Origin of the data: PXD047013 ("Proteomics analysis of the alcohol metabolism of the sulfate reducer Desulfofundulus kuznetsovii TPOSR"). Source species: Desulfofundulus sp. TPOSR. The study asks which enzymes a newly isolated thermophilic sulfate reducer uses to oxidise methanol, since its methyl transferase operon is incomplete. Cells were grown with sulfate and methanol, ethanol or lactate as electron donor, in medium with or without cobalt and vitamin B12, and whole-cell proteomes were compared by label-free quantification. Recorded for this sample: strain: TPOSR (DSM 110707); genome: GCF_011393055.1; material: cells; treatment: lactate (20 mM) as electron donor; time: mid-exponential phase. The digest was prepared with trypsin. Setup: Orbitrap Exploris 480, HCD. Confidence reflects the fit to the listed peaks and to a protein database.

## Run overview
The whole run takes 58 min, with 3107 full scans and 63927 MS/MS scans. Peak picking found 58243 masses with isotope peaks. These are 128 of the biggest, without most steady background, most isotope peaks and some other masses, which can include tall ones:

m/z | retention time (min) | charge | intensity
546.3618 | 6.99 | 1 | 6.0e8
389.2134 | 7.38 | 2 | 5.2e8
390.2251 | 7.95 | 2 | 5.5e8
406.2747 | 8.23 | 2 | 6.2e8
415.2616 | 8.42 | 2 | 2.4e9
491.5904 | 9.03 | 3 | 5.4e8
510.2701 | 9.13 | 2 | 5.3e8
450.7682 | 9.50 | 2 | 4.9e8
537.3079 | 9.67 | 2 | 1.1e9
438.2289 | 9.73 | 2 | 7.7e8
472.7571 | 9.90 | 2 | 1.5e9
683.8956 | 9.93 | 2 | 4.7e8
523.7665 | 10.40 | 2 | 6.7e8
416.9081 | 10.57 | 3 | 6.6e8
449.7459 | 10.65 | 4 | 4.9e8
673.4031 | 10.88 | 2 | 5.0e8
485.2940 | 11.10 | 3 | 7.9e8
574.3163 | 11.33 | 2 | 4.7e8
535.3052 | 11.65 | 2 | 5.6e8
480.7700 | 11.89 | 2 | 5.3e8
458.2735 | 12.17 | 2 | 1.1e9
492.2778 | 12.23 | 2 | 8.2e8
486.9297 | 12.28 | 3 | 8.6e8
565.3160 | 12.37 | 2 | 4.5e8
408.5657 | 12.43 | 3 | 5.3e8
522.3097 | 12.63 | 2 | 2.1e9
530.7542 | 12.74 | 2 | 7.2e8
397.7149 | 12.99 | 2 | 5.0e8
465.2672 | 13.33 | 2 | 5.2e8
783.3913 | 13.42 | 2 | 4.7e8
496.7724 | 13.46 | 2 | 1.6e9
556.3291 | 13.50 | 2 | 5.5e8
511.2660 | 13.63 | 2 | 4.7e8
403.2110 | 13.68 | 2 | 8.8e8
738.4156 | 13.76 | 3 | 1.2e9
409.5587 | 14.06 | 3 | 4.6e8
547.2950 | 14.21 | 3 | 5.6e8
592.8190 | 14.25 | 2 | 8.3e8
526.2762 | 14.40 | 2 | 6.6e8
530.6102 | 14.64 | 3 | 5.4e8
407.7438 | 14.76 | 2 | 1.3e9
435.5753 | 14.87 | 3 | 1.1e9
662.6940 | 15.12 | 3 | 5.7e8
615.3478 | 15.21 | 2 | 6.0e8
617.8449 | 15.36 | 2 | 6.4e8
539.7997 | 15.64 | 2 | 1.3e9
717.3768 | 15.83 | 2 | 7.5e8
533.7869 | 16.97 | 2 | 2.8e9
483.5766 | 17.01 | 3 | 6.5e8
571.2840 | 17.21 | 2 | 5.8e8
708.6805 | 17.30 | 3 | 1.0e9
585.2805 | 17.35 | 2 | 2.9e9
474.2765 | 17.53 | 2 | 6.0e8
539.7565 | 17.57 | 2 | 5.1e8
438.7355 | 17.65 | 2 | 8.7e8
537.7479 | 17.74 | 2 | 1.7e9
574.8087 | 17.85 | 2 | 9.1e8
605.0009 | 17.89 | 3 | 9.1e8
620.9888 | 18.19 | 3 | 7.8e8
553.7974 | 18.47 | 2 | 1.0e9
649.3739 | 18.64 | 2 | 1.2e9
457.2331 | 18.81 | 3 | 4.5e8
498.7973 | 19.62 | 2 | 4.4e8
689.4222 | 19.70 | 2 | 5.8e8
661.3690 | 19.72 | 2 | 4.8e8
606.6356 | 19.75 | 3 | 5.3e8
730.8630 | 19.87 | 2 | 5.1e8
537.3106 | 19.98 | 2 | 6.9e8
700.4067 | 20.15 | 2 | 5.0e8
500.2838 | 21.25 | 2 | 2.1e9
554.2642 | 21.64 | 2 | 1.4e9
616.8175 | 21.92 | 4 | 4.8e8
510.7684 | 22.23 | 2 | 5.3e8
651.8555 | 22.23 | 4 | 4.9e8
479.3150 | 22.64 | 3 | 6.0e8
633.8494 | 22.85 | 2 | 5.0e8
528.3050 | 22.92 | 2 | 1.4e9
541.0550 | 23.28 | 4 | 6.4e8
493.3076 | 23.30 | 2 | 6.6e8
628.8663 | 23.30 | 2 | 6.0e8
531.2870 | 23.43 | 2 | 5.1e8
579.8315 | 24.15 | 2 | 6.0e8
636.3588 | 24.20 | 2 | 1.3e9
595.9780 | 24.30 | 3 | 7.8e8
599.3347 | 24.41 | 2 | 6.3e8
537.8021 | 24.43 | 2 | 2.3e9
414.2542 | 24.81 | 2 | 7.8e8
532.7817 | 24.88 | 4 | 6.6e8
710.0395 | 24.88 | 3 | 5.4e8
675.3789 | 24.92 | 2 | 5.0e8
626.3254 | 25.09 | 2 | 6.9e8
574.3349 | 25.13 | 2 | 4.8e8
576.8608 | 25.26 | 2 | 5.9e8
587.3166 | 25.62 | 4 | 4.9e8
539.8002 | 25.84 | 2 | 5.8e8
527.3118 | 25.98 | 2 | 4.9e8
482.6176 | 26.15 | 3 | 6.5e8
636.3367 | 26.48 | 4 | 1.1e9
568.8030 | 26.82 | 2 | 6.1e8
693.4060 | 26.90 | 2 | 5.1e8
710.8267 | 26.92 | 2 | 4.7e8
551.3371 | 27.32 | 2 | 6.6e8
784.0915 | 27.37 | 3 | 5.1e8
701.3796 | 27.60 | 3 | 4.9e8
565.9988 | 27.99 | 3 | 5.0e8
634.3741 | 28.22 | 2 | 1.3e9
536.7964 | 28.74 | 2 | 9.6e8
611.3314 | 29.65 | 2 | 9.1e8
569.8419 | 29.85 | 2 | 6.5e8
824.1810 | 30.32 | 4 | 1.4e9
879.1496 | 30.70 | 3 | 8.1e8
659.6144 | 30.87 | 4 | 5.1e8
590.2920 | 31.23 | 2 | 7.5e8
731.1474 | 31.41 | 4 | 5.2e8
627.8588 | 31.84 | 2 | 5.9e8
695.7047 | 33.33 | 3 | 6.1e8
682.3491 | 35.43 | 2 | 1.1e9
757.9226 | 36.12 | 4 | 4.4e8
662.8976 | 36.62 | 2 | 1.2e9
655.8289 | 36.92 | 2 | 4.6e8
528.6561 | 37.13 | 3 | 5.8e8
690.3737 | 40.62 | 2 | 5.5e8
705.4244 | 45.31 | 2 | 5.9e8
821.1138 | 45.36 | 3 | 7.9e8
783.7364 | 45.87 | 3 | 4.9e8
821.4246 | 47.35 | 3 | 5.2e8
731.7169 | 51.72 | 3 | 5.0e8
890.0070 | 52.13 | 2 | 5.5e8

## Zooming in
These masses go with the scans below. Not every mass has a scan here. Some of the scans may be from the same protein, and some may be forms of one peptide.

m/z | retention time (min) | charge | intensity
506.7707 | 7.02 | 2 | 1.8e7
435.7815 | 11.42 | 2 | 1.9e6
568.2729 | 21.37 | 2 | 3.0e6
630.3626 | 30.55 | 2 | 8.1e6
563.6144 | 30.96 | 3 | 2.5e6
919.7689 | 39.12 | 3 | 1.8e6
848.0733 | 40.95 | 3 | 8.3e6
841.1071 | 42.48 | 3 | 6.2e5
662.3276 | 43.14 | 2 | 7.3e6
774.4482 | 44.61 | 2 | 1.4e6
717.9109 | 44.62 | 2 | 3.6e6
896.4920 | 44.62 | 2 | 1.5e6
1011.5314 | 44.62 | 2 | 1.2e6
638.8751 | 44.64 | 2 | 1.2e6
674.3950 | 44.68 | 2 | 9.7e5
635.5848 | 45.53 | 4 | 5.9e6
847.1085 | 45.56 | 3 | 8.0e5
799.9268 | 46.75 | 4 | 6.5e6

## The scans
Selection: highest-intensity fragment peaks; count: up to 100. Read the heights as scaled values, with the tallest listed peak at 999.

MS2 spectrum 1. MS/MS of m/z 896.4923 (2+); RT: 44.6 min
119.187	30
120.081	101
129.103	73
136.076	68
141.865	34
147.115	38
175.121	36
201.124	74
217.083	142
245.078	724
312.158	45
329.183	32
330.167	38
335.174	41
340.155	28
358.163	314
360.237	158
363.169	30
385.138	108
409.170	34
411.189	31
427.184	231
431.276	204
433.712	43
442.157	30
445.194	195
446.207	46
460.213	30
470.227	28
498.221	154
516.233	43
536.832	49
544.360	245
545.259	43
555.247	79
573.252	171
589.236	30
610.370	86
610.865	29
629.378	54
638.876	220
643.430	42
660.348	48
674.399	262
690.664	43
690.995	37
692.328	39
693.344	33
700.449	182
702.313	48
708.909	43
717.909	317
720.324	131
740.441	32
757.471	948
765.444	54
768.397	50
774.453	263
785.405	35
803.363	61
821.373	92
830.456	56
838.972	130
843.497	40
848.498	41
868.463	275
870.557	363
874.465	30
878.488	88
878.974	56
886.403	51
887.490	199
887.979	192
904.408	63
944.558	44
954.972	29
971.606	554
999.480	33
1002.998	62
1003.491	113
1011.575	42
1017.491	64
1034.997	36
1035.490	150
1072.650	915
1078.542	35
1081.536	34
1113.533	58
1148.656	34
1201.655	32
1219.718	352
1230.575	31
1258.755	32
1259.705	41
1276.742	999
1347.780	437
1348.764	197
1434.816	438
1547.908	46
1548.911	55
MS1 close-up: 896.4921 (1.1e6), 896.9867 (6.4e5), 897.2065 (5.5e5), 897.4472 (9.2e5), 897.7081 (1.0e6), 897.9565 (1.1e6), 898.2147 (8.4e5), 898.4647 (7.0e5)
Likeliest peptide: DELSAGFTTIGGVLAGRK (99%)
What each peak is: 147.12 [y1] | 360.24 [y3] | 431.28 [y4] | 544.36 [y5] | 643.43 [y6] | 700.45 [y7] | 757.47 [y8] | 870.56 [y9] | 971.61 [y10] | 1072.65 [y11] | 536.83 [y11 2+] | 1219.72 [y12] | 610.37 [y12 2+] | 1276.74 [y13] | 638.88 [y13 2+] | 1347.78 [y14] | 674.40 [y14 2+] | 1434.82 [y15] | 717.91 [y15 2+] | 1547.91 [y16] | 774.45 [y16 2+] | 838.97 [y17 2+] | 245.08 [b2] | 358.16 [b3] | 445.19 [b4] | 516.23 [b5] | 573.25 [b6] | 720.32 [b7] | 821.37 [b8] | 129.10 [y1-H2O] | 740.44 [y8-NH3] | 1259.71 [y13-NH3] | 708.91 [y15-H2O 2+] | 765.44 [y16-H2O 2+] | 830.46 [y17-NH3 2+] | 340.16 [b3-H2O] | 427.18 [b4-H2O] | 498.22 [b5-H2O] | 555.25 [b6-H2O] | 702.31 [b7-H2O] | 803.36 [b8-H2O] | 904.41 [b9-H2O] | 1017.49 [b10-H2O] | 217.08 [a2] | 330.17 [a3] | 545.26 [a6] | 692.33 [a7] | 887.49 [p-H2O 2+] | 887.98 [p-NH3 2+] | 201.12 [internal-LS] | 329.18 [internal-LSAG] | 363.17 [internal-SAGF] | 120.08 [Imm-F] | 1548.91 [y16 isotope]

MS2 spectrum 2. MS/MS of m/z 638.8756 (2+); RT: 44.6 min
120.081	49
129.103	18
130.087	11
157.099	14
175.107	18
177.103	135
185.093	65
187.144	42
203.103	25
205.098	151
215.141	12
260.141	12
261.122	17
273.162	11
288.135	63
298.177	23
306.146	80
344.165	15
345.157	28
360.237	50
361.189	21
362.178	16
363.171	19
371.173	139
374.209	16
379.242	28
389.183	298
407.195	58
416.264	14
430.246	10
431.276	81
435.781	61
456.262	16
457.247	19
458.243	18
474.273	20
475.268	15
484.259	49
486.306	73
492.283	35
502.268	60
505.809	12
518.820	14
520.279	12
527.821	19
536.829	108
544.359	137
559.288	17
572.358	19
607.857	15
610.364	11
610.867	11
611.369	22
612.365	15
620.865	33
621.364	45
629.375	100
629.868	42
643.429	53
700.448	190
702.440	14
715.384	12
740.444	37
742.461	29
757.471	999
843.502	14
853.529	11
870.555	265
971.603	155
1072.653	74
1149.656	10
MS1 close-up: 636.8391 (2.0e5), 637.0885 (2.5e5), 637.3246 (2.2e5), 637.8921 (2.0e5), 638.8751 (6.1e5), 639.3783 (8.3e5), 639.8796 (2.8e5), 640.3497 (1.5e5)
Relative to scan 1, the neutral mass is about 515.23 Da lighter. The two peak together, so the shorter may have broken off the longer in the ion source. The peaks in common include that scan's y6, y7, y8, y9, y10, y11, y11 2+ and y12 2+. Moved by the same mass: that scan's b8 to 306.15 (b3 here).
Likeliest peptide: GFTTIGGVLAGRK (99%)
What each peak is: 360.24 [y3] | 431.28 [y4] | 544.36 [y5] | 643.43 [y6] | 700.45 [y7] | 757.47 [y8] | 379.24 [y8 2+] | 870.56 [y9] | 435.78 [y9 2+] | 971.60 [y10] | 486.31 [y10 2+] | 1072.65 [y11] | 536.83 [y11 2+] | 610.36 [y12 2+] | 205.10 [b2] | 306.15 [b3] | 407.20 [b4] | 520.28 [b5] | 129.10 [y1-H2O] | 130.09 [y1-NH3] | 740.44 [y8-NH3] | 853.53 [y9-NH3] | 527.82 [y11-H2O 2+] | 288.14 [b3-H2O] | 389.18 [b4-H2O] | 502.27 [b5-H2O] | 559.29 [b6-H2O] | 715.38 [b8-H2O] | 177.10 [a2] | 492.28 [a5] | 629.87 [p-H2O 2+] | 157.10 [internal-GV] | 175.11 [internal-TT-CO] | 185.09 [internal-TT-H2O] | 187.14 [internal-TI-CO] | 203.10 [internal-TT] | 215.14 [internal-TI] | 120.08 [Imm-F] | 610.87 [y12 2+ isotope]

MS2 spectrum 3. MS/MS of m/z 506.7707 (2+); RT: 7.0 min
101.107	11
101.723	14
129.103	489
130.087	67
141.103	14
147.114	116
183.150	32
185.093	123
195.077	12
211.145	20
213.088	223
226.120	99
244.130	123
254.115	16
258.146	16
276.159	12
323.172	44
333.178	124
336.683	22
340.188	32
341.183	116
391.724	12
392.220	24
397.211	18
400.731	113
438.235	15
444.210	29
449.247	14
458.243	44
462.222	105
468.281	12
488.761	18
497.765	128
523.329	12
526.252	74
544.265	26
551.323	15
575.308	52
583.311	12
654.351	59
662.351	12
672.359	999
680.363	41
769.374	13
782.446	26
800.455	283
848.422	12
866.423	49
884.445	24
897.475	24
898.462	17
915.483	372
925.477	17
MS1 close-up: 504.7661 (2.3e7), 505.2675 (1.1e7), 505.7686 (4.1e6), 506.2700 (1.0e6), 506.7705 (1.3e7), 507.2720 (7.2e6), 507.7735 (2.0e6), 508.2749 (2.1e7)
Likeliest peptide: PDKPIEGEK (99%)
What each peak is: 147.11 [y1] | 276.16 [y2] | 333.18 [y3] | 462.22 [y4] | 575.31 [y5] | 672.36 [y6] | 336.68 [y6 2+] | 800.46 [y7] | 400.73 [y7 2+] | 915.48 [y8] | 458.24 [y8 2+] | 213.09 [b2] | 341.18 [b3] | 438.24 [b4] | 551.32 [b5] | 680.36 [b6] | 866.42 [b8] | 129.10 [y1-H2O] | 130.09 [y1-NH3] | 258.15 [y2-H2O] | 444.21 [y4-H2O] | 654.35 [y6-H2O] | 782.45 [y7-H2O] | 391.72 [y7-H2O 2+] | 392.22 [y7-NH3 2+] | 897.48 [y8-H2O] | 898.46 [y8-NH3] | 195.08 [b2-H2O] | 323.17 [b3-H2O] | 662.35 [b6-H2O] | 848.42 [b8-H2O] | 185.09 [a2] | 523.33 [a5] | 497.77 [p-H2O 2+] | 183.15 [internal-PI-CO] | 211.15 [internal-PI] | 244.13 [internal-DK] | 340.19 [internal-PIE] | 397.21 [internal-PIEG] | 468.28 [internal-KPIE] | 526.25 [internal-PIEGE] | 101.11 [Imm-K]

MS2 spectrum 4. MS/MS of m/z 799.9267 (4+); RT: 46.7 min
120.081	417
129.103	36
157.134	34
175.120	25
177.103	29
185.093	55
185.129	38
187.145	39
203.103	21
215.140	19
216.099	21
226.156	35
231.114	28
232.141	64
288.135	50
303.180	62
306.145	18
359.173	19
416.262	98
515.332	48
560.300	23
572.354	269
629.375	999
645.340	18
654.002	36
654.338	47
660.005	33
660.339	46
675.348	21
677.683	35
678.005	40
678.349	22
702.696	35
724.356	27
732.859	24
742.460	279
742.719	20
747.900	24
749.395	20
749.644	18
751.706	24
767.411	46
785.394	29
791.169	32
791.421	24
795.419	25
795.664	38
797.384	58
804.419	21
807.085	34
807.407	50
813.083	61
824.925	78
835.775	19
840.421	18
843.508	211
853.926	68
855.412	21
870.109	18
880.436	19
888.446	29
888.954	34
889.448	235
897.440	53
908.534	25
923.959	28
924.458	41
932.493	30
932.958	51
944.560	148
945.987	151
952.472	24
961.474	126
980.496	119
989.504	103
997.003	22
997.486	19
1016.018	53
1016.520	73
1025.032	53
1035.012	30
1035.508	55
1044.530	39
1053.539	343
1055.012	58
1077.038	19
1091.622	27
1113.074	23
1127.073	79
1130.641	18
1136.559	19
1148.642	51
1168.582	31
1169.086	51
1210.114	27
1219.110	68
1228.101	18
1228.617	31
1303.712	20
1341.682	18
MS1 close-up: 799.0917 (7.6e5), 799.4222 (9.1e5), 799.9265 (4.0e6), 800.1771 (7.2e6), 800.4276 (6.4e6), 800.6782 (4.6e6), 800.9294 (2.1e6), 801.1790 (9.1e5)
Likeliest peptide: not identified

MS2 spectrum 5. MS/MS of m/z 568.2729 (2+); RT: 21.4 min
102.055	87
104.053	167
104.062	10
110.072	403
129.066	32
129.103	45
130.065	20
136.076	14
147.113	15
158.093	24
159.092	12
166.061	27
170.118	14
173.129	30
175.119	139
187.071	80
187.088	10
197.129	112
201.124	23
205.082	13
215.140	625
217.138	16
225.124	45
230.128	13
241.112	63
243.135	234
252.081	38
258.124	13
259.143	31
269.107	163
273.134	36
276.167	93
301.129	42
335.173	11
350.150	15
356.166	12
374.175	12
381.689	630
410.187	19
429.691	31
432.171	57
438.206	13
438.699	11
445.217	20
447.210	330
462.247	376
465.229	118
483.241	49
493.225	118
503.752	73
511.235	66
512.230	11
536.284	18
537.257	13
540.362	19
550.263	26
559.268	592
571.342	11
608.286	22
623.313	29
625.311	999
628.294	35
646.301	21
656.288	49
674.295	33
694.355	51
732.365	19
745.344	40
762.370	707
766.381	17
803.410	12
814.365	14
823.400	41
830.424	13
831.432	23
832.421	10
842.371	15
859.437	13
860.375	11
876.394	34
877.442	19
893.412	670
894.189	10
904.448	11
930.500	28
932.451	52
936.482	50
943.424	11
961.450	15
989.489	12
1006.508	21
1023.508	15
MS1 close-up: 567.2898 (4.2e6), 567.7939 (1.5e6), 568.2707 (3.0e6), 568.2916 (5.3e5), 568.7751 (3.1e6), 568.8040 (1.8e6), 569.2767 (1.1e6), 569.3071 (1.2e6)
Likeliest peptide: EIMHYWTR (99%)
What each peak is: 175.12 [y1] | 276.17 [y2] | 462.25 [y3] | 625.31 [y4] | 762.37 [y5] | 381.69 [y5 2+] | 893.41 [y6] | 447.21 [y6 2+] | 503.75 [y7 2+] | 243.14 [b2] | 374.18 [b3] | 511.24 [b4] | 674.30 [b5] | 860.38 [b6] | 158.09 [y1-NH3] | 259.14 [y2-NH3] | 445.22 [y3-NH3] | 608.29 [y4-NH3] | 745.34 [y5-NH3] | 438.21 [y6-H2O 2+] | 438.70 [y6-NH3 2+] | 225.12 [b2-H2O] | 356.17 [b3-H2O] | 493.23 [b4-H2O] | 656.29 [b5-H2O] | 842.37 [b6-H2O] | 943.42 [b7-H2O] | 102.06 [a1] | 215.14 [a2] | 483.24 [a4] | 646.30 [a5] | 559.27 [p-H2O 2+] | 241.11 [internal-MH-CO] | 269.11 [internal-MH] | 273.13 [internal-HY-CO] | 301.13 [internal-HY] | 350.15 [internal-YW] | 432.17 [internal-MHY] | 104.05 [Imm-M] | 110.07 [Imm-H] | 136.08 [Imm-Y] | 159.09 [Imm-W]

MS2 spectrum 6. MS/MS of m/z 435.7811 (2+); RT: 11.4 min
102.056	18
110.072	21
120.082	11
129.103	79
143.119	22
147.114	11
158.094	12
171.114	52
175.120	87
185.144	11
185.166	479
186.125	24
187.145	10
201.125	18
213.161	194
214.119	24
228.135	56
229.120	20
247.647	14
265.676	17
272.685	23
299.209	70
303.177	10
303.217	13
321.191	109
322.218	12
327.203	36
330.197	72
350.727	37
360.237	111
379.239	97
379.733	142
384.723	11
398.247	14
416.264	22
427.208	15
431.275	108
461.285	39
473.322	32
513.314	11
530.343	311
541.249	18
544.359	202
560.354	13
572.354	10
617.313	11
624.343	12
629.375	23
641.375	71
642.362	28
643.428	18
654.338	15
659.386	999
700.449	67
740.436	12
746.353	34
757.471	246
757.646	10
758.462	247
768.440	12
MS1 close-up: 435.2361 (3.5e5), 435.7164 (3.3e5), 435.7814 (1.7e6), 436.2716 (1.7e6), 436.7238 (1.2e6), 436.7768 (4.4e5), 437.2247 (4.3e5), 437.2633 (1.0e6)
Relative to scan 2, the neutral mass is about 406.19 Da lighter. Shared peaks include scan 2's y3, y4, y5, y6, y7, y8 and y8 2+.
Likeliest peptide: IGGVLAGRK (99%)
What each peak is: 147.11 [y1] | 303.22 [y2] | 360.24 [y3] | 431.28 [y4] | 544.36 [y5] | 272.69 [y5 2+] | 643.43 [y6] | 322.22 [y6 2+] | 700.45 [y7] | 350.73 [y7 2+] | 757.47 [y8] | 379.24 [y8 2+] | 171.11 [b2] | 228.14 [b3] | 327.20 [b4] | 129.10 [y1-H2O] | 143.12 [a2] | 299.21 [a4] | 214.12 [internal-GGV]

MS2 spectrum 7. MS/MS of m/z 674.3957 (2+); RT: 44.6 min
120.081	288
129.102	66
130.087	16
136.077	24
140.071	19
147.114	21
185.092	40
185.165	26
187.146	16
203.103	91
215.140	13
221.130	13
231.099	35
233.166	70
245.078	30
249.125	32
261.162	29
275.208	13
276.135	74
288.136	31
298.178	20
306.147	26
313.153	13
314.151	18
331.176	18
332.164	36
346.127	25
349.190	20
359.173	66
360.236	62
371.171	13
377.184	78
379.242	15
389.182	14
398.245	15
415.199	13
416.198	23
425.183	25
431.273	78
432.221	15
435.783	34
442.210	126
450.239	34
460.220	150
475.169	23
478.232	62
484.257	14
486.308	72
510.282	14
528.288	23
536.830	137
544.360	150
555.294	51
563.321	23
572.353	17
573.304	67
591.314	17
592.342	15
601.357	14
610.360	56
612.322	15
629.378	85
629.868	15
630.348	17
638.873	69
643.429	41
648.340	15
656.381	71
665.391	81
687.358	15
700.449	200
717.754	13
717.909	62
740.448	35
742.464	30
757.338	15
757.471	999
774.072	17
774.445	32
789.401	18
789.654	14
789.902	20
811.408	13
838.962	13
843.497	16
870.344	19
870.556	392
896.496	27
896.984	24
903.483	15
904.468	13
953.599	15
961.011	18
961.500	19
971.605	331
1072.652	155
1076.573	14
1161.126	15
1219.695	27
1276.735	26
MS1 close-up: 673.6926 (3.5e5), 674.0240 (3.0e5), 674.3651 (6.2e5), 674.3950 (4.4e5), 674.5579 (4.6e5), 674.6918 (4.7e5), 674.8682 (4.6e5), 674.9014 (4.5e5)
Relative to scan 2, this peptide measures about 71.04 Da heavier. Shared peaks include that scan's y8 2+, y9, y9 2+, y10, y10 2+, y11, y11 2+ and y12 2+. Moved by the same mass: that scan's b2 to 276.14 (b3 here), b3 to 377.18 (b4 here), b4 to 478.23 (b5 here), b5 to 591.31 (b6 here).
Likeliest peptide: AGFTTIGGVLAGRK (99%)
What each peak is: 147.11 [y1] | 360.24 [y3] | 431.27 [y4] | 544.36 [y5] | 643.43 [y6] | 700.45 [y7] | 757.47 [y8] | 379.24 [y8 2+] | 870.56 [y9] | 435.78 [y9 2+] | 971.61 [y10] | 486.31 [y10 2+] | 1072.65 [y11] | 536.83 [y11 2+] | 610.36 [y12 2+] | 1276.74 [y13] | 638.87 [y13 2+] | 276.14 [b3] | 377.18 [b4] | 478.23 [b5] | 591.31 [b6] | 648.34 [b7] | 129.10 [y1-H2O] | 130.09 [y1-NH3] | 740.45 [y8-NH3] | 953.60 [y10-H2O] | 601.36 [y12-H2O 2+] | 629.87 [y13-H2O 2+] | 359.17 [b4-H2O] | 460.22 [b5-H2O] | 573.30 [b6-H2O] | 687.36 [b8-H2O] | 592.34 [b13-H2O 2+] | 349.19 [a4] | 450.24 [a5] | 563.32 [a6] | 665.39 [p-H2O 2+] | 185.09 [internal-TT-H2O] | 187.15 [internal-TI-CO] | 203.10 [internal-TT] | 215.14 [internal-TI] | 221.13 [internal-FT-CO] | 249.13 [internal-FT] | 288.14 [internal-GFT-H2O] | 306.15 [internal-GFT] | 120.08 [Imm-F]

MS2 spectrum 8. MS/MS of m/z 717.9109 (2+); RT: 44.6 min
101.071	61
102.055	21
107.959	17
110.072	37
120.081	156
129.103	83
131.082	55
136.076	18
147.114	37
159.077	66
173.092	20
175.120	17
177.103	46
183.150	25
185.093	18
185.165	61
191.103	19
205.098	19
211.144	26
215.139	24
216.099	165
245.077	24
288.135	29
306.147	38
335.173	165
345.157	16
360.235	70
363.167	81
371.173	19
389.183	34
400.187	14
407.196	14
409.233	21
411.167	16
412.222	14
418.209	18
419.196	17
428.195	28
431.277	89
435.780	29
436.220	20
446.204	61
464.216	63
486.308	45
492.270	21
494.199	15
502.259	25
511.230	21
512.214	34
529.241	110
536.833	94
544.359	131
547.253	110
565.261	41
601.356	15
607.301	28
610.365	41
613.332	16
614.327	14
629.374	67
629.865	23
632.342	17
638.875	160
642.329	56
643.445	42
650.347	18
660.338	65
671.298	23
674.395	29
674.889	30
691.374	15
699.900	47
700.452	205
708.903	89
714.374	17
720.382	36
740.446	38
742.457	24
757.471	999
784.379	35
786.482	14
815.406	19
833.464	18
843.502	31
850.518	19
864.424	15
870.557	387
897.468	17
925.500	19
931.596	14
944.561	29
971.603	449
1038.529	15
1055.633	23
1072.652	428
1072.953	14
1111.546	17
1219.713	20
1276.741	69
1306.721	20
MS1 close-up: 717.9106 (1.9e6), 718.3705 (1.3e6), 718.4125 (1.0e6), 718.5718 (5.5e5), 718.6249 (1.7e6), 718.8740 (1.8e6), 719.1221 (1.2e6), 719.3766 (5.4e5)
Relative to scan 7, this peptide measures about 87.03 Da heavier. Recurring here: that scan's y9 2+, y10, y10 2+, y11, y11 2+, y12 2+, y13 and y13 2+. Moved by the same mass: scan 7's b3 to 363.17 (b4 here), b4 to 464.22 (b5 here), b5 to 565.26 (b6 here).
Likeliest peptide: SAGFTTIGGVLAGRK (99%)
What each peak is: 147.11 [y1] | 360.24 [y3] | 431.28 [y4] | 544.36 [y5] | 700.45 [y7] | 757.47 [y8] | 870.56 [y9] | 435.78 [y9 2+] | 971.60 [y10] | 486.31 [y10 2+] | 1072.65 [y11] | 536.83 [y11 2+] | 1219.71 [y12] | 610.37 [y12 2+] | 1276.74 [y13] | 638.88 [y13 2+] | 674.40 [y14 2+] | 159.08 [b2] | 216.10 [b3] | 363.17 [b4] | 464.22 [b5] | 565.26 [b6] | 129.10 [y1-H2O] | 740.45 [y8-NH3] | 1055.63 [y11-NH3] | 601.36 [y12-H2O 2+] | 629.87 [y13-H2O 2+] | 345.16 [b4-H2O] | 446.20 [b5-H2O] | 547.25 [b6-H2O] | 660.34 [b7-H2O] | 131.08 [a2] | 335.17 [a4] | 436.22 [a5] | 708.90 [p-H2O 2+] | 177.10 [internal-GF-CO] | 205.10 [internal-GF] | 215.14 [internal-TI] | 288.14 [internal-GFT-H2O] | 306.15 [internal-GFT] | 407.20 [internal-GFTT] | 120.08 [Imm-F]

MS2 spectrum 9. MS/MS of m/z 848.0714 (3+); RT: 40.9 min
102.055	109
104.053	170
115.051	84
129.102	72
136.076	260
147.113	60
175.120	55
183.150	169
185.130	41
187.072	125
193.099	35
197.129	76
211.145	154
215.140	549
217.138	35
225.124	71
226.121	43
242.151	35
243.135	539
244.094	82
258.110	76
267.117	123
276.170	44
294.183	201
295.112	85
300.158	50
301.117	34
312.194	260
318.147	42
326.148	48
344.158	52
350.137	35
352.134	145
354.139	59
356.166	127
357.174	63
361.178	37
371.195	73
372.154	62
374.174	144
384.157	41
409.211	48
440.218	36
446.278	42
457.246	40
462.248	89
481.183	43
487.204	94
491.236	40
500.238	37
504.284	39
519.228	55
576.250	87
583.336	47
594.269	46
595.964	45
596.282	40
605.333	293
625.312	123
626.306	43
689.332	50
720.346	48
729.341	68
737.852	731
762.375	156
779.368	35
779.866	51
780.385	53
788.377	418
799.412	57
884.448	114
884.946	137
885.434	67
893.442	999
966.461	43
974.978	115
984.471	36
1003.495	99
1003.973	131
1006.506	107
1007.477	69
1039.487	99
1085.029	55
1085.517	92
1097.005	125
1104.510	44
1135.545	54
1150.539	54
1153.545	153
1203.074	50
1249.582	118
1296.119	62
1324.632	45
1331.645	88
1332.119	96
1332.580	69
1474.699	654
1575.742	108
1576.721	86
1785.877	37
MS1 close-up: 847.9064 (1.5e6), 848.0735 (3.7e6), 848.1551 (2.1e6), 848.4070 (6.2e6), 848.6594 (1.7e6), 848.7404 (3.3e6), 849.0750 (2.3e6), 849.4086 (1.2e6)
Relative to scan 5, this peptide measures about 1406.66 Da heavier. Shared peaks include scan 5's b2, b3, y1, y2, y3, y4 and y5. Shifted by that mass, divided by the ion's charge: that scan's y5 2+ to 1085.03 (y17 2+ here), y6 2+ to 1150.54 (y18 2+ here).
Likeliest peptide: EIMYGYPITPQNEIMHYWTR (99%)
What each peak is: 175.12 [y1] | 276.17 [y2] | 462.25 [y3] | 625.31 [y4] | 762.38 [y5] | 1006.51 [y7] | 1135.55 [y8] | 1249.58 [y9] | 689.33 [y10 2+] | 1474.70 [y11] | 737.85 [y11 2+] | 1575.74 [y12] | 788.38 [y12 2+] | 1785.88 [y14] | 893.44 [y14 2+] | 974.98 [y15 2+] | 1003.50 [y16 2+] | 1085.03 [y17 2+] | 1150.54 [y18 2+] | 243.14 [b2] | 374.17 [b3] | 594.27 [b5] | 729.34 [y11-NH3 2+] | 779.37 [y12-H2O 2+] | 779.87 [y12-NH3 2+] | 884.45 [y14-H2O 2+] | 884.95 [y14-NH3 2+] | 966.46 [y15-NH3 2+] | 225.12 [b2-H2O] | 356.17 [b3-H2O] | 519.23 [b4-H2O] | 576.25 [b5-H2O] | 102.06 [a1] | 215.14 [a2] | 183.15 [internal-PI-CO] | 211.15 [internal-PI] | 226.12 [internal-PQ] | 244.09 [internal-NE] | 267.12 [internal-MY-CO] | 294.18 [internal-PIT-H2O] | 295.11 [internal-MY] | 312.19 [internal-PIT] | 318.15 [internal-GYP] | 352.13 [internal-MYG] | 372.15 [internal-QNE] | 384.16 [internal-YGY] | 104.05 [Imm-M] | 136.08 [Imm-Y]

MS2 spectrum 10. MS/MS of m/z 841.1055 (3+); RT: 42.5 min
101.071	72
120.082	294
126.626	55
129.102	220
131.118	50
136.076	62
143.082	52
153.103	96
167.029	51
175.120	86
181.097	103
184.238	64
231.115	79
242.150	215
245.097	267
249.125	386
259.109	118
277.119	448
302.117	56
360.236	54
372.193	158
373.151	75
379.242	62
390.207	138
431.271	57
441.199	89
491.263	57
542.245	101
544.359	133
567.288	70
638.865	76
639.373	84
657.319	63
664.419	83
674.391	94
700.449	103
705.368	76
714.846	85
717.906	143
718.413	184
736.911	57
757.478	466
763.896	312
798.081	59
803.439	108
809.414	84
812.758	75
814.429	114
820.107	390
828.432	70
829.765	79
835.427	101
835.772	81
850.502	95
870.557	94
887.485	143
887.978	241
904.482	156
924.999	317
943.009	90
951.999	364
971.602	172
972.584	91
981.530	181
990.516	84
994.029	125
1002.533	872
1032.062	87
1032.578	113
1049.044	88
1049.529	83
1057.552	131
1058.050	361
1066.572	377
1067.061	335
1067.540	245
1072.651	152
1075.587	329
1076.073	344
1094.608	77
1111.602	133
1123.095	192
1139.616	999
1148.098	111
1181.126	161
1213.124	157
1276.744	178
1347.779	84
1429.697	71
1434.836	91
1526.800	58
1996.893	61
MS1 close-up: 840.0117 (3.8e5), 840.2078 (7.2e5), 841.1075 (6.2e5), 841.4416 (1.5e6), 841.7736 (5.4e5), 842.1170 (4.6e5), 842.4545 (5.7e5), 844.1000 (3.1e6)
Compared with scan 1, the neutral mass is about 729.32 Da heavier. Recurring here: that scan's y9, y10, y11, y13, y13 2+, y14, y14 2+ and y15 2+.
Likeliest peptide: EFLQTED(-h2o)ELSAGFTTIGGVLAGRK (50%); EFLQTEDE(-h2o)LSAGFTTIGGVLAGRK (30%)
What each peak is, taking the likeliest candidate: 360.24 [y3] | 431.27 [y4] | 544.36 [y5] | 700.45 [y7] | 757.48 [y8] | 379.24 [y8 2+] | 870.56 [y9] | 971.60 [y10] | 1072.65 [y11] | 1276.74 [y13] | 638.87 [y13 2+] | 1347.78 [y14] | 674.39 [y14 2+] | 717.91 [y15 2+] | 887.49 [y18 2+] | 952.00 [y19 2+] | 1002.53 [y20 2+] | 1066.57 [y21 2+] | 1123.10 [y22 2+] | 277.12 [b2] | 390.21 [b3] | 129.10 [y1-H2O] | 943.01 [y19-H2O 2+] | 994.03 [y20-NH3 2+] | 1057.55 [y21-H2O 2+] | 1058.05 [y21-NH3 2+] | 259.11 [b2-H2O] | 372.19 [b3-H2O] | 249.13 [a2] | 835.43 [p-NH3 3+] | 242.15 [internal-LQ] | 101.07 [Imm-Q] | 120.08 [Imm-F] | 718.41 [y15 2+ isotope] | 887.98 [y18 2+ isotope]

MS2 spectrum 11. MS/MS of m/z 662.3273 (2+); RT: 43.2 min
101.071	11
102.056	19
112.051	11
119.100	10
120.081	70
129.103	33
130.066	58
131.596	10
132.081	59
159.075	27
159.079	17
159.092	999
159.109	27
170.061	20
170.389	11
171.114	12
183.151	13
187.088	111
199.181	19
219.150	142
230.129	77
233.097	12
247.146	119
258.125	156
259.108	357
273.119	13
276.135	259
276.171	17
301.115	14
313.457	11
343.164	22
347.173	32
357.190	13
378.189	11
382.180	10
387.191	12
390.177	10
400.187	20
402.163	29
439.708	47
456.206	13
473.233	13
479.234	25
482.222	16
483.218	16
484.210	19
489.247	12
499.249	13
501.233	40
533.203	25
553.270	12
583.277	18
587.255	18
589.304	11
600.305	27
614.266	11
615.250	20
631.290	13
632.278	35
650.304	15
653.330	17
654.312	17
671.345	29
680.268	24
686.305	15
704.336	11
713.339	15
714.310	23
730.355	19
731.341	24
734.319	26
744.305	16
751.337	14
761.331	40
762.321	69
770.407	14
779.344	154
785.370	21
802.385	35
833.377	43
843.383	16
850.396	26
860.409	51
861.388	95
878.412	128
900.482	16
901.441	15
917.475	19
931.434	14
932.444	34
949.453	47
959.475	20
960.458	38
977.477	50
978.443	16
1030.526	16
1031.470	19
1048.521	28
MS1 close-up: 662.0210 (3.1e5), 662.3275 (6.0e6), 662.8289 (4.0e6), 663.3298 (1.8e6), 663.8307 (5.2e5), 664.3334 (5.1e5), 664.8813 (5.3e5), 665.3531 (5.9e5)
Likeliest peptide: VFMTGNEVVAWA (99%)
What each peak is: 276.14 [y2] | 347.17 [y3] | 247.15 [b2] | 378.19 [b3] | 479.23 [b4] | 650.30 [b6] | 779.34 [b7] | 878.41 [b8] | 977.48 [b9] | 1048.52 [b10] | 258.13 [y2-H2O] | 761.33 [b7-H2O] | 762.32 [b7-NH3] | 860.41 [b8-H2O] | 861.39 [b8-NH3] | 959.48 [b9-H2O] | 960.46 [b9-NH3] | 219.15 [a2] | 653.33 [p-H2O 2+] | 159.08 [internal-TG] | 171.11 [internal-VA] | 233.10 [internal-MT] | 273.12 [internal-TGN] | 301.12 [internal-GNE] | 343.16 [internal-NEV] | 400.19 [internal-GNEV] | 402.16 [internal-TGNE] | 102.06 [Imm-E] | 120.08 [Imm-F] | 159.09 [Imm-W]

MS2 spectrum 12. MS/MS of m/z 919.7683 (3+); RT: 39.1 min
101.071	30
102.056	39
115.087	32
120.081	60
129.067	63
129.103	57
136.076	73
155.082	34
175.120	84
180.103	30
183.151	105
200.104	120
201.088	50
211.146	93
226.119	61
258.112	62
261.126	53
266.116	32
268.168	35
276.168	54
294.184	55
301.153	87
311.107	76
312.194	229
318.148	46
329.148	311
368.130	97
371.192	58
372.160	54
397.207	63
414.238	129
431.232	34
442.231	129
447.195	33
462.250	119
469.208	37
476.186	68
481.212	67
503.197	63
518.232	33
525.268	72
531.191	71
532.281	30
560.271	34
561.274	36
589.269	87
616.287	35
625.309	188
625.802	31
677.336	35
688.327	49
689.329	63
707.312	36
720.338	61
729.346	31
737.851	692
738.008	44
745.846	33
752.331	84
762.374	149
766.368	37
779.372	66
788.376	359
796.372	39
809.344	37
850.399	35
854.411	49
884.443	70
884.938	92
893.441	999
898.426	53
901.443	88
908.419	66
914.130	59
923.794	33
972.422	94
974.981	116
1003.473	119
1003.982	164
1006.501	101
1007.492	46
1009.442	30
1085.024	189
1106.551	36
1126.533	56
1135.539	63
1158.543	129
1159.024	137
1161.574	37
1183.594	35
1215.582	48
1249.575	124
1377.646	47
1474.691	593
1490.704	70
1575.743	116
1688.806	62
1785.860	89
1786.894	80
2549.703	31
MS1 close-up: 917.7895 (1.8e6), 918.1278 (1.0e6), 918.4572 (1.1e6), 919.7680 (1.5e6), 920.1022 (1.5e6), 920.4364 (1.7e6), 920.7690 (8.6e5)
Compared with scan 9, the neutral mass is about 215.09 Da heavier. The peaks in common include scan 9's y11 2+, y12, y12 2+, y14, y14 2+, y15 2+, y16 2+ and y17 2+. Shifted by that mass: scan 9's b3 to 589.27 (b6 here), b5 to 809.34 (b8 here).
Likeliest peptide: AGAEIM(ox)YGYPITPQNEIMHYWTR (99%)
What each peak is: 175.12 [y1] | 276.17 [y2] | 462.25 [y3] | 625.31 [y4] | 762.37 [y5] | 1006.50 [y7] | 1135.54 [y8] | 1249.58 [y9] | 1377.65 [y10] | 689.33 [y10 2+] | 1474.69 [y11] | 737.85 [y11 2+] | 1575.74 [y12] | 788.38 [y12 2+] | 1688.81 [y13] | 1785.86 [y14] | 893.44 [y14 2+] | 974.98 [y15 2+] | 1003.47 [y16 2+] | 1085.02 [y17 2+] | 1158.54 [y18 2+] | 129.07 [b2] | 200.10 [b3] | 329.15 [b4] | 442.23 [b5] | 589.27 [b6] | 752.33 [b7] | 809.34 [b8] | 972.42 [b9] | 616.29 [y9-H2O 2+] | 729.35 [y11-NH3 2+] | 779.37 [y12-H2O 2+] | 884.44 [y14-H2O 2+] | 884.94 [y14-NH3 2+] | 1126.53 [y18-CH4SO 2+] | 525.27 [b6-CH4SO] | 908.42 [b9-CH4SO] | 1490.70 [b14-H2O] | 101.07 [a2] | 301.15 [a4] | 414.24 [a5] | 561.27 [a6] | 183.15 [internal-PI-CO] | 201.09 [internal-AE] | 211.15 [internal-PI] | 226.12 [internal-PQ] | 258.11 [internal-GAE] | 261.13 [internal-IM(ox)] | 294.18 [internal-PIT-H2O] | 311.11 [internal-M(ox)Y] | 312.19 [internal-PIT] | 318.15 [internal-GYP] | 368.13 [internal-M(ox)YG] | 371.19 [internal-GAEI] | 431.23 [internal-GYPI] | 469.21 [internal-PQNE] | 481.21 [internal-IM(ox)YG] | 531.19 [internal-M(ox)YGY] | 102.06 [Imm-E] | 136.08 [Imm-Y] | 1003.98 [y16 2+ isotope]

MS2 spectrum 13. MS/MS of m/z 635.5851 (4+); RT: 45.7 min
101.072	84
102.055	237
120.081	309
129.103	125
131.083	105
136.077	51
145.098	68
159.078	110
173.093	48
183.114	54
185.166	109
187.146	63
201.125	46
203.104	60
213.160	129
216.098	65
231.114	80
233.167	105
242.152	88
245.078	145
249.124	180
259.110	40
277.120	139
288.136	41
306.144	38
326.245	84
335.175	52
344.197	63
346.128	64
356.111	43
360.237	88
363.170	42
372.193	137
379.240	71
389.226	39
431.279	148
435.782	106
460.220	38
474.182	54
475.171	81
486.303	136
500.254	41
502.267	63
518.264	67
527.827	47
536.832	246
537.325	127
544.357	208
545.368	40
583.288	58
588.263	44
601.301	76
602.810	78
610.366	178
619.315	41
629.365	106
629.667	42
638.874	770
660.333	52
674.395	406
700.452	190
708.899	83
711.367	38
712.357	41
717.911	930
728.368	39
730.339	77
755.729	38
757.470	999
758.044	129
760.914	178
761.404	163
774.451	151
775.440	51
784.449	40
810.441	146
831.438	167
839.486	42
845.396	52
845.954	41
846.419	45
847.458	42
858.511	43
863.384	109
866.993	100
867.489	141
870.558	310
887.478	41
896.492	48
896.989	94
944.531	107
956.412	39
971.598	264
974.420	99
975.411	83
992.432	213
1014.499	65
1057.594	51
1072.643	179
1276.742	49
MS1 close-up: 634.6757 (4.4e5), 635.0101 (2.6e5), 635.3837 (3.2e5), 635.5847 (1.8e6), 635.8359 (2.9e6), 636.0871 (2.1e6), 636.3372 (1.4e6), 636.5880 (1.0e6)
Against scan 1, the neutral mass is about 747.34 Da heavier. Recurring here: scan 1's y11, y11 2+, y12 2+, y13, y13 2+, y14 2+, y15 2+ and y16 2+. Shifted by that mass: scan 1's b2 to 992.43 (b8 here).
Likeliest peptide: EFLQTEDELSAGFTTIGGVLAGRK (99%)
What each peak is: 360.24 [y3] | 431.28 [y4] | 544.36 [y5] | 700.45 [y7] | 757.47 [y8] | 379.24 [y8 2+] | 870.56 [y9] | 435.78 [y9 2+] | 971.60 [y10] | 486.30 [y10 2+] | 1072.64 [y11] | 536.83 [y11 2+] | 610.37 [y12 2+] | 1276.74 [y13] | 638.87 [y13 2+] | 674.40 [y14 2+] | 717.91 [y15 2+] | 774.45 [y16 2+] | 896.49 [y18 2+] | 277.12 [b2] | 518.26 [b4] | 619.32 [b5] | 863.38 [b7] | 992.43 [b8] | 129.10 [y1-H2O] | 527.83 [y11-H2O 2+] | 708.90 [y15-H2O 2+] | 887.48 [y18-H2O 2+] | 259.11 [b2-H2O] | 372.19 [b3-H2O] | 500.25 [b4-H2O] | 601.30 [b5-H2O] | 730.34 [b6-H2O] | 974.42 [b8-H2O] | 975.41 [b8-NH3] | 102.06 [a1] | 249.12 [a2] | 131.08 [internal-SA-CO] | 159.08 [internal-SA] | 183.11 [internal-LS-H2O] | 185.17 [internal-VL-CO] | 201.13 [internal-LS] | 203.10 [internal-TT] | 213.16 [internal-VL] | 216.10 [internal-SAG] | 242.15 [internal-LQ] | 245.08 [internal-ED] | 346.13 [internal-TED] | 363.17 [internal-SAGF] | 475.17 [internal-TEDE] | 101.07 [Imm-Q] | 120.08 [Imm-F] | 896.99 [y18 2+ isotope]

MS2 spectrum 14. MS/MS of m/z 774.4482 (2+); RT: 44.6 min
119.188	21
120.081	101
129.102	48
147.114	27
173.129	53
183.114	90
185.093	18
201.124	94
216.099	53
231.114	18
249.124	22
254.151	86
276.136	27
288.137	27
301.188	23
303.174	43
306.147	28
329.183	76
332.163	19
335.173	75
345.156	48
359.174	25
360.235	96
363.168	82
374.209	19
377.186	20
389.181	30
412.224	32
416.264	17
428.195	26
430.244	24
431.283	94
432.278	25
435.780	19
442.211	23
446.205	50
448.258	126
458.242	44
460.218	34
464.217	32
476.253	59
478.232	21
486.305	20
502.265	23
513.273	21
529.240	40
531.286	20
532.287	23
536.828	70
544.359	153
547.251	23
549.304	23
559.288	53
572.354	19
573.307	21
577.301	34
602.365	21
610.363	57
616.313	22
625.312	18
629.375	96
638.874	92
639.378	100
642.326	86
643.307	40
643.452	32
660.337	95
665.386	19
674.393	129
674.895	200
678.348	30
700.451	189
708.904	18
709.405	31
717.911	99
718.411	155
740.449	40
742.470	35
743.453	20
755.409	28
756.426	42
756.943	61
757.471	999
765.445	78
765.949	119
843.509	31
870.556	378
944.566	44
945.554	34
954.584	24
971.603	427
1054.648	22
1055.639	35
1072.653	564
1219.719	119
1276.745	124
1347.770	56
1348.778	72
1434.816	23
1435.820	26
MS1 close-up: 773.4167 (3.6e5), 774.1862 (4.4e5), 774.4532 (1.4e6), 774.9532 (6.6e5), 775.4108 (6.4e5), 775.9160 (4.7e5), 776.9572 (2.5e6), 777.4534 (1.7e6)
Against scan 8, this peptide measures about 113.07 Da heavier. Recurring here: that scan's y10 2+, y11, y11 2+, y12, y12 2+, y13, y13 2+ and y14 2+. Moved by the same mass: that scan's b4 to 476.25 (b5 here), b5 to 577.30 (b6 here), b6 to 678.35 (b7 here).
Likeliest peptide: LSAGFTTIGGVLAGRK (99%)
What each peak is: 147.11 [y1] | 360.24 [y3] | 544.36 [y5] | 700.45 [y7] | 757.47 [y8] | 870.56 [y9] | 435.78 [y9 2+] | 971.60 [y10] | 486.31 [y10 2+] | 1072.65 [y11] | 536.83 [y11 2+] | 1219.72 [y12] | 610.36 [y12 2+] | 1276.75 [y13] | 638.87 [y13 2+] | 1347.77 [y14] | 674.39 [y14 2+] | 1434.82 [y15] | 717.91 [y15 2+] | 201.12 [b2] | 329.18 [b4] | 476.25 [b5] | 577.30 [b6] | 678.35 [b7] | 129.10 [y1-H2O] | 740.45 [y8-NH3] | 954.58 [y10-NH3] | 1054.65 [y11-H2O] | 665.39 [y14-H2O 2+] | 708.90 [y15-H2O 2+] | 183.11 [b2-H2O] | 254.15 [b3-H2O] | 458.24 [b5-H2O] | 559.29 [b6-H2O] | 660.34 [b7-H2O] | 173.13 [a2] | 301.19 [a4] | 448.26 [a5] | 549.30 [a6] | 765.45 [p-H2O 2+] | 216.10 [internal-SAG] | 231.11 [internal-FT-H2O] | 249.12 [internal-FT] | 276.14 [internal-AGF] | 288.14 [internal-GFT-H2O] | 306.15 [internal-GFT] | 363.17 [internal-SAGF] | 377.19 [internal-AGFT] | 120.08 [Imm-F] | 639.38 [y13 2+ isotope] | 674.90 [y14 2+ isotope] | 718.41 [y15 2+ isotope] | 765.95 [p-H2O 2+ isotope] | 1348.78 [y14 isotope] | 1435.82 [y15 isotope]

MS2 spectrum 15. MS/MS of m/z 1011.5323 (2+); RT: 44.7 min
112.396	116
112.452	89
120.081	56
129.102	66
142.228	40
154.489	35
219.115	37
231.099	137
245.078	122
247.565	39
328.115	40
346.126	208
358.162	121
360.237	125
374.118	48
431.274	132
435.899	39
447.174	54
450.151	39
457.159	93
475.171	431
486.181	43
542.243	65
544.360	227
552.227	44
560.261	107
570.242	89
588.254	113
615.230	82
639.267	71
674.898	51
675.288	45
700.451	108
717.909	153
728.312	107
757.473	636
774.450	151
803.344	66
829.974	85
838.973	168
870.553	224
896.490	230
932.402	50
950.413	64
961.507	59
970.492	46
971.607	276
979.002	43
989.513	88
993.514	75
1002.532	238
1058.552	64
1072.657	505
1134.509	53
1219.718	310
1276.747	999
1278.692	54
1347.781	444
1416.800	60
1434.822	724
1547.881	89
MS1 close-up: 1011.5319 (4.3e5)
Against scan 1, the neutral mass is about 230.08 Da heavier. The two peak together, so the shorter may have broken off the longer in the ion source. Shared peaks include scan 1's y12, y13, y14, y15, y15 2+, y16, y16 2+ and y17 2+. Moved by the same mass: that scan's b3 to 588.25 (b5 here), b4 to 675.29 (b6 here), b6 to 803.34 (b8 here), b7 to 950.41 (b9 here).
Likeliest peptide: TEDELSAGFTTIGGVLAGRK (99%)
What each peak is: 360.24 [y3] | 431.27 [y4] | 544.36 [y5] | 700.45 [y7] | 757.47 [y8] | 870.55 [y9] | 971.61 [y10] | 1072.66 [y11] | 1219.72 [y12] | 1276.75 [y13] | 1347.78 [y14] | 1434.82 [y15] | 717.91 [y15 2+] | 1547.88 [y16] | 774.45 [y16 2+] | 838.97 [y17 2+] | 896.49 [y18 2+] | 231.10 [b2] | 346.13 [b3] | 475.17 [b4] | 588.25 [b5] | 675.29 [b6] | 803.34 [b8] | 950.41 [b9] | 129.10 [y1-H2O] | 1416.80 [y15-H2O] | 829.97 [y17-H2O 2+] | 328.12 [b3-H2O] | 457.16 [b4-H2O] | 570.24 [b5-H2O] | 728.31 [b7-H2O] | 932.40 [b9-H2O] | 1134.51 [b11-H2O] | 447.17 [a4] | 560.26 [a5] | 1002.53 [p-H2O 2+] | 245.08 [internal-ED] | 358.16 [internal-DEL] | 120.08 [Imm-F]

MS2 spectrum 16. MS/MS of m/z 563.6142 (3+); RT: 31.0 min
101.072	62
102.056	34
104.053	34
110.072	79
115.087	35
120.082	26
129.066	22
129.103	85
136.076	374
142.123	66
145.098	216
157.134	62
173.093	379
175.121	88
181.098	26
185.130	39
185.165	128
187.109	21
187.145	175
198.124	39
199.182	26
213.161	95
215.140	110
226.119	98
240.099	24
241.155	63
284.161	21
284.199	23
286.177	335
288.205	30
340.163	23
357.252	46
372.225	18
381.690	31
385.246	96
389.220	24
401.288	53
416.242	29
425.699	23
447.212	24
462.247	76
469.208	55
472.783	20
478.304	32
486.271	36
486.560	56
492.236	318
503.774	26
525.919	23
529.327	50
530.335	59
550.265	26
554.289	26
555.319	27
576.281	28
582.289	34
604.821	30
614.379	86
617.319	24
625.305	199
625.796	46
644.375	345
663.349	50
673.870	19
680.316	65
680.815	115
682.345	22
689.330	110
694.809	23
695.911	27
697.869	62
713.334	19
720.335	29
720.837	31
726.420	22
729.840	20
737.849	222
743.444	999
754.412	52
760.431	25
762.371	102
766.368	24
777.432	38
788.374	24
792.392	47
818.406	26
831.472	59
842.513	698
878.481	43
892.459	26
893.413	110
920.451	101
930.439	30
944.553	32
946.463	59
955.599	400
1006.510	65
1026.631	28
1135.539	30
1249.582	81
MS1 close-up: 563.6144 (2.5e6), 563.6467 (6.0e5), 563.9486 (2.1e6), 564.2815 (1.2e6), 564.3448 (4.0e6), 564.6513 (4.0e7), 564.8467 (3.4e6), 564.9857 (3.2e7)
Relative to scan 5, this peptide measures about 553.29 Da heavier. Shared peaks include scan 5's y1, y3, y4, y5, y5 2+, y6 and y6 2+.
Likeliest peptide: ITPQNEIMHYWTR (99%)
What each peak is: 175.12 [y1] | 462.25 [y3] | 625.31 [y4] | 762.37 [y5] | 381.69 [y5 2+] | 893.41 [y6] | 447.21 [y6 2+] | 1006.51 [y7] | 1135.54 [y8] | 1249.58 [y9] | 689.33 [y10 2+] | 737.85 [y11 2+] | 492.24 [y11 3+] | 788.37 [y12 2+] | 525.92 [y12 3+] | 215.14 [b2] | 554.29 [b5] | 680.32 [y10-H2O 2+] | 680.82 [y10-NH3 2+] | 187.15 [a2] | 284.20 [a3] | 340.16 [internal-PQN] | 469.21 [internal-PQNE] | 582.29 [internal-PQNEI] | 713.33 [internal-PQNEIM] | 101.07 [Imm-Q] | 102.06 [Imm-E] | 104.05 [Imm-M] | 110.07 [Imm-H] | 136.08 [Imm-Y]

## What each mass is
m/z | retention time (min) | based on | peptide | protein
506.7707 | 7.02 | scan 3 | PDKPIEGEK | 2-oxoglutarate ferredoxin oxidoreductase subunit alpha (A0A1M6HUB1)
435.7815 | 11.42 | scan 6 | IGGVLAGRK | a variant or close relative of 2-oxoglutarate ferredoxin oxidoreductase subunit alpha (A0A1M6HUB1)
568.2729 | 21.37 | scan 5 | EIMHYWTR | 2-oxoglutarate ferredoxin oxidoreductase subunit alpha (A0A1M6HUB1)
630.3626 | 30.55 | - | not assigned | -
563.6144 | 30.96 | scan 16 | ITPQNEIMHYWTR | 2-oxoglutarate ferredoxin oxidoreductase subunit alpha (A0A1M6HUB1)
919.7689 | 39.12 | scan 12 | AGAEIM(ox)YGYPITPQNEIMHYWTR | 2-oxoglutarate ferredoxin oxidoreductase subunit alpha (A0A1M6HUB1)
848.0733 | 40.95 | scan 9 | EIMYGYPITPQNEIMHYWTR | 2-oxoglutarate ferredoxin oxidoreductase subunit alpha (A0A1M6HUB1)
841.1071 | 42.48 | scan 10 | EFLQTED(-h2o)ELSAGFTTIGGVLAGRK (site uncertain) | a variant or close relative of 2-oxoglutarate ferredoxin oxidoreductase subunit alpha (A0A1M6HUB1)
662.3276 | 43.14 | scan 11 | VFMTGNEVVAWA | 2-oxoglutarate ferredoxin oxidoreductase subunit alpha (A0A1M6HUB1)
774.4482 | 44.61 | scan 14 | LSAGFTTIGGVLAGRK | a variant or close relative of 2-oxoglutarate ferredoxin oxidoreductase subunit alpha (A0A1M6HUB1)
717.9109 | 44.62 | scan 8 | SAGFTTIGGVLAGRK | a variant or close relative of 2-oxoglutarate ferredoxin oxidoreductase subunit alpha (A0A1M6HUB1)
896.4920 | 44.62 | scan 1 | DELSAGFTTIGGVLAGRK | a variant or close relative of 2-oxoglutarate ferredoxin oxidoreductase subunit alpha (A0A1M6HUB1)
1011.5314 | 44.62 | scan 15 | TEDELSAGFTTIGGVLAGRK | a variant or close relative of 2-oxoglutarate ferredoxin oxidoreductase subunit alpha (A0A1M6HUB1)
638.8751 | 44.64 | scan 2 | GFTTIGGVLAGRK | a variant or close relative of 2-oxoglutarate ferredoxin oxidoreductase subunit alpha (A0A1M6HUB1)
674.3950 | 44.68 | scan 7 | AGFTTIGGVLAGRK | a variant or close relative of 2-oxoglutarate ferredoxin oxidoreductase subunit alpha (A0A1M6HUB1)
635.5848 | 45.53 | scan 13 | EFLQTEDELSAGFTTIGGVLAGRK | a variant or close relative of 2-oxoglutarate ferredoxin oxidoreductase subunit alpha (A0A1M6HUB1)
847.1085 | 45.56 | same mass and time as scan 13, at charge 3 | EFLQTEDELSAGFTTIGGVLAGRK | a variant or close relative of 2-oxoglutarate ferredoxin oxidoreductase subunit alpha (A0A1M6HUB1)
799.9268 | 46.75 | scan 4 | not assigned | -

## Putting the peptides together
- Scans 1, 2, 3, 5, 6, 7, 8, 9, 10, 11, 12, 13, 14, 15 and 16: 14 peptides of 2-oxoglutarate ferredoxin oxidoreductase subunit alpha (SAMN02745219_02100, A0A1M6HUB1, Desulfofundulus thermosubterraneus) or of its close relatives.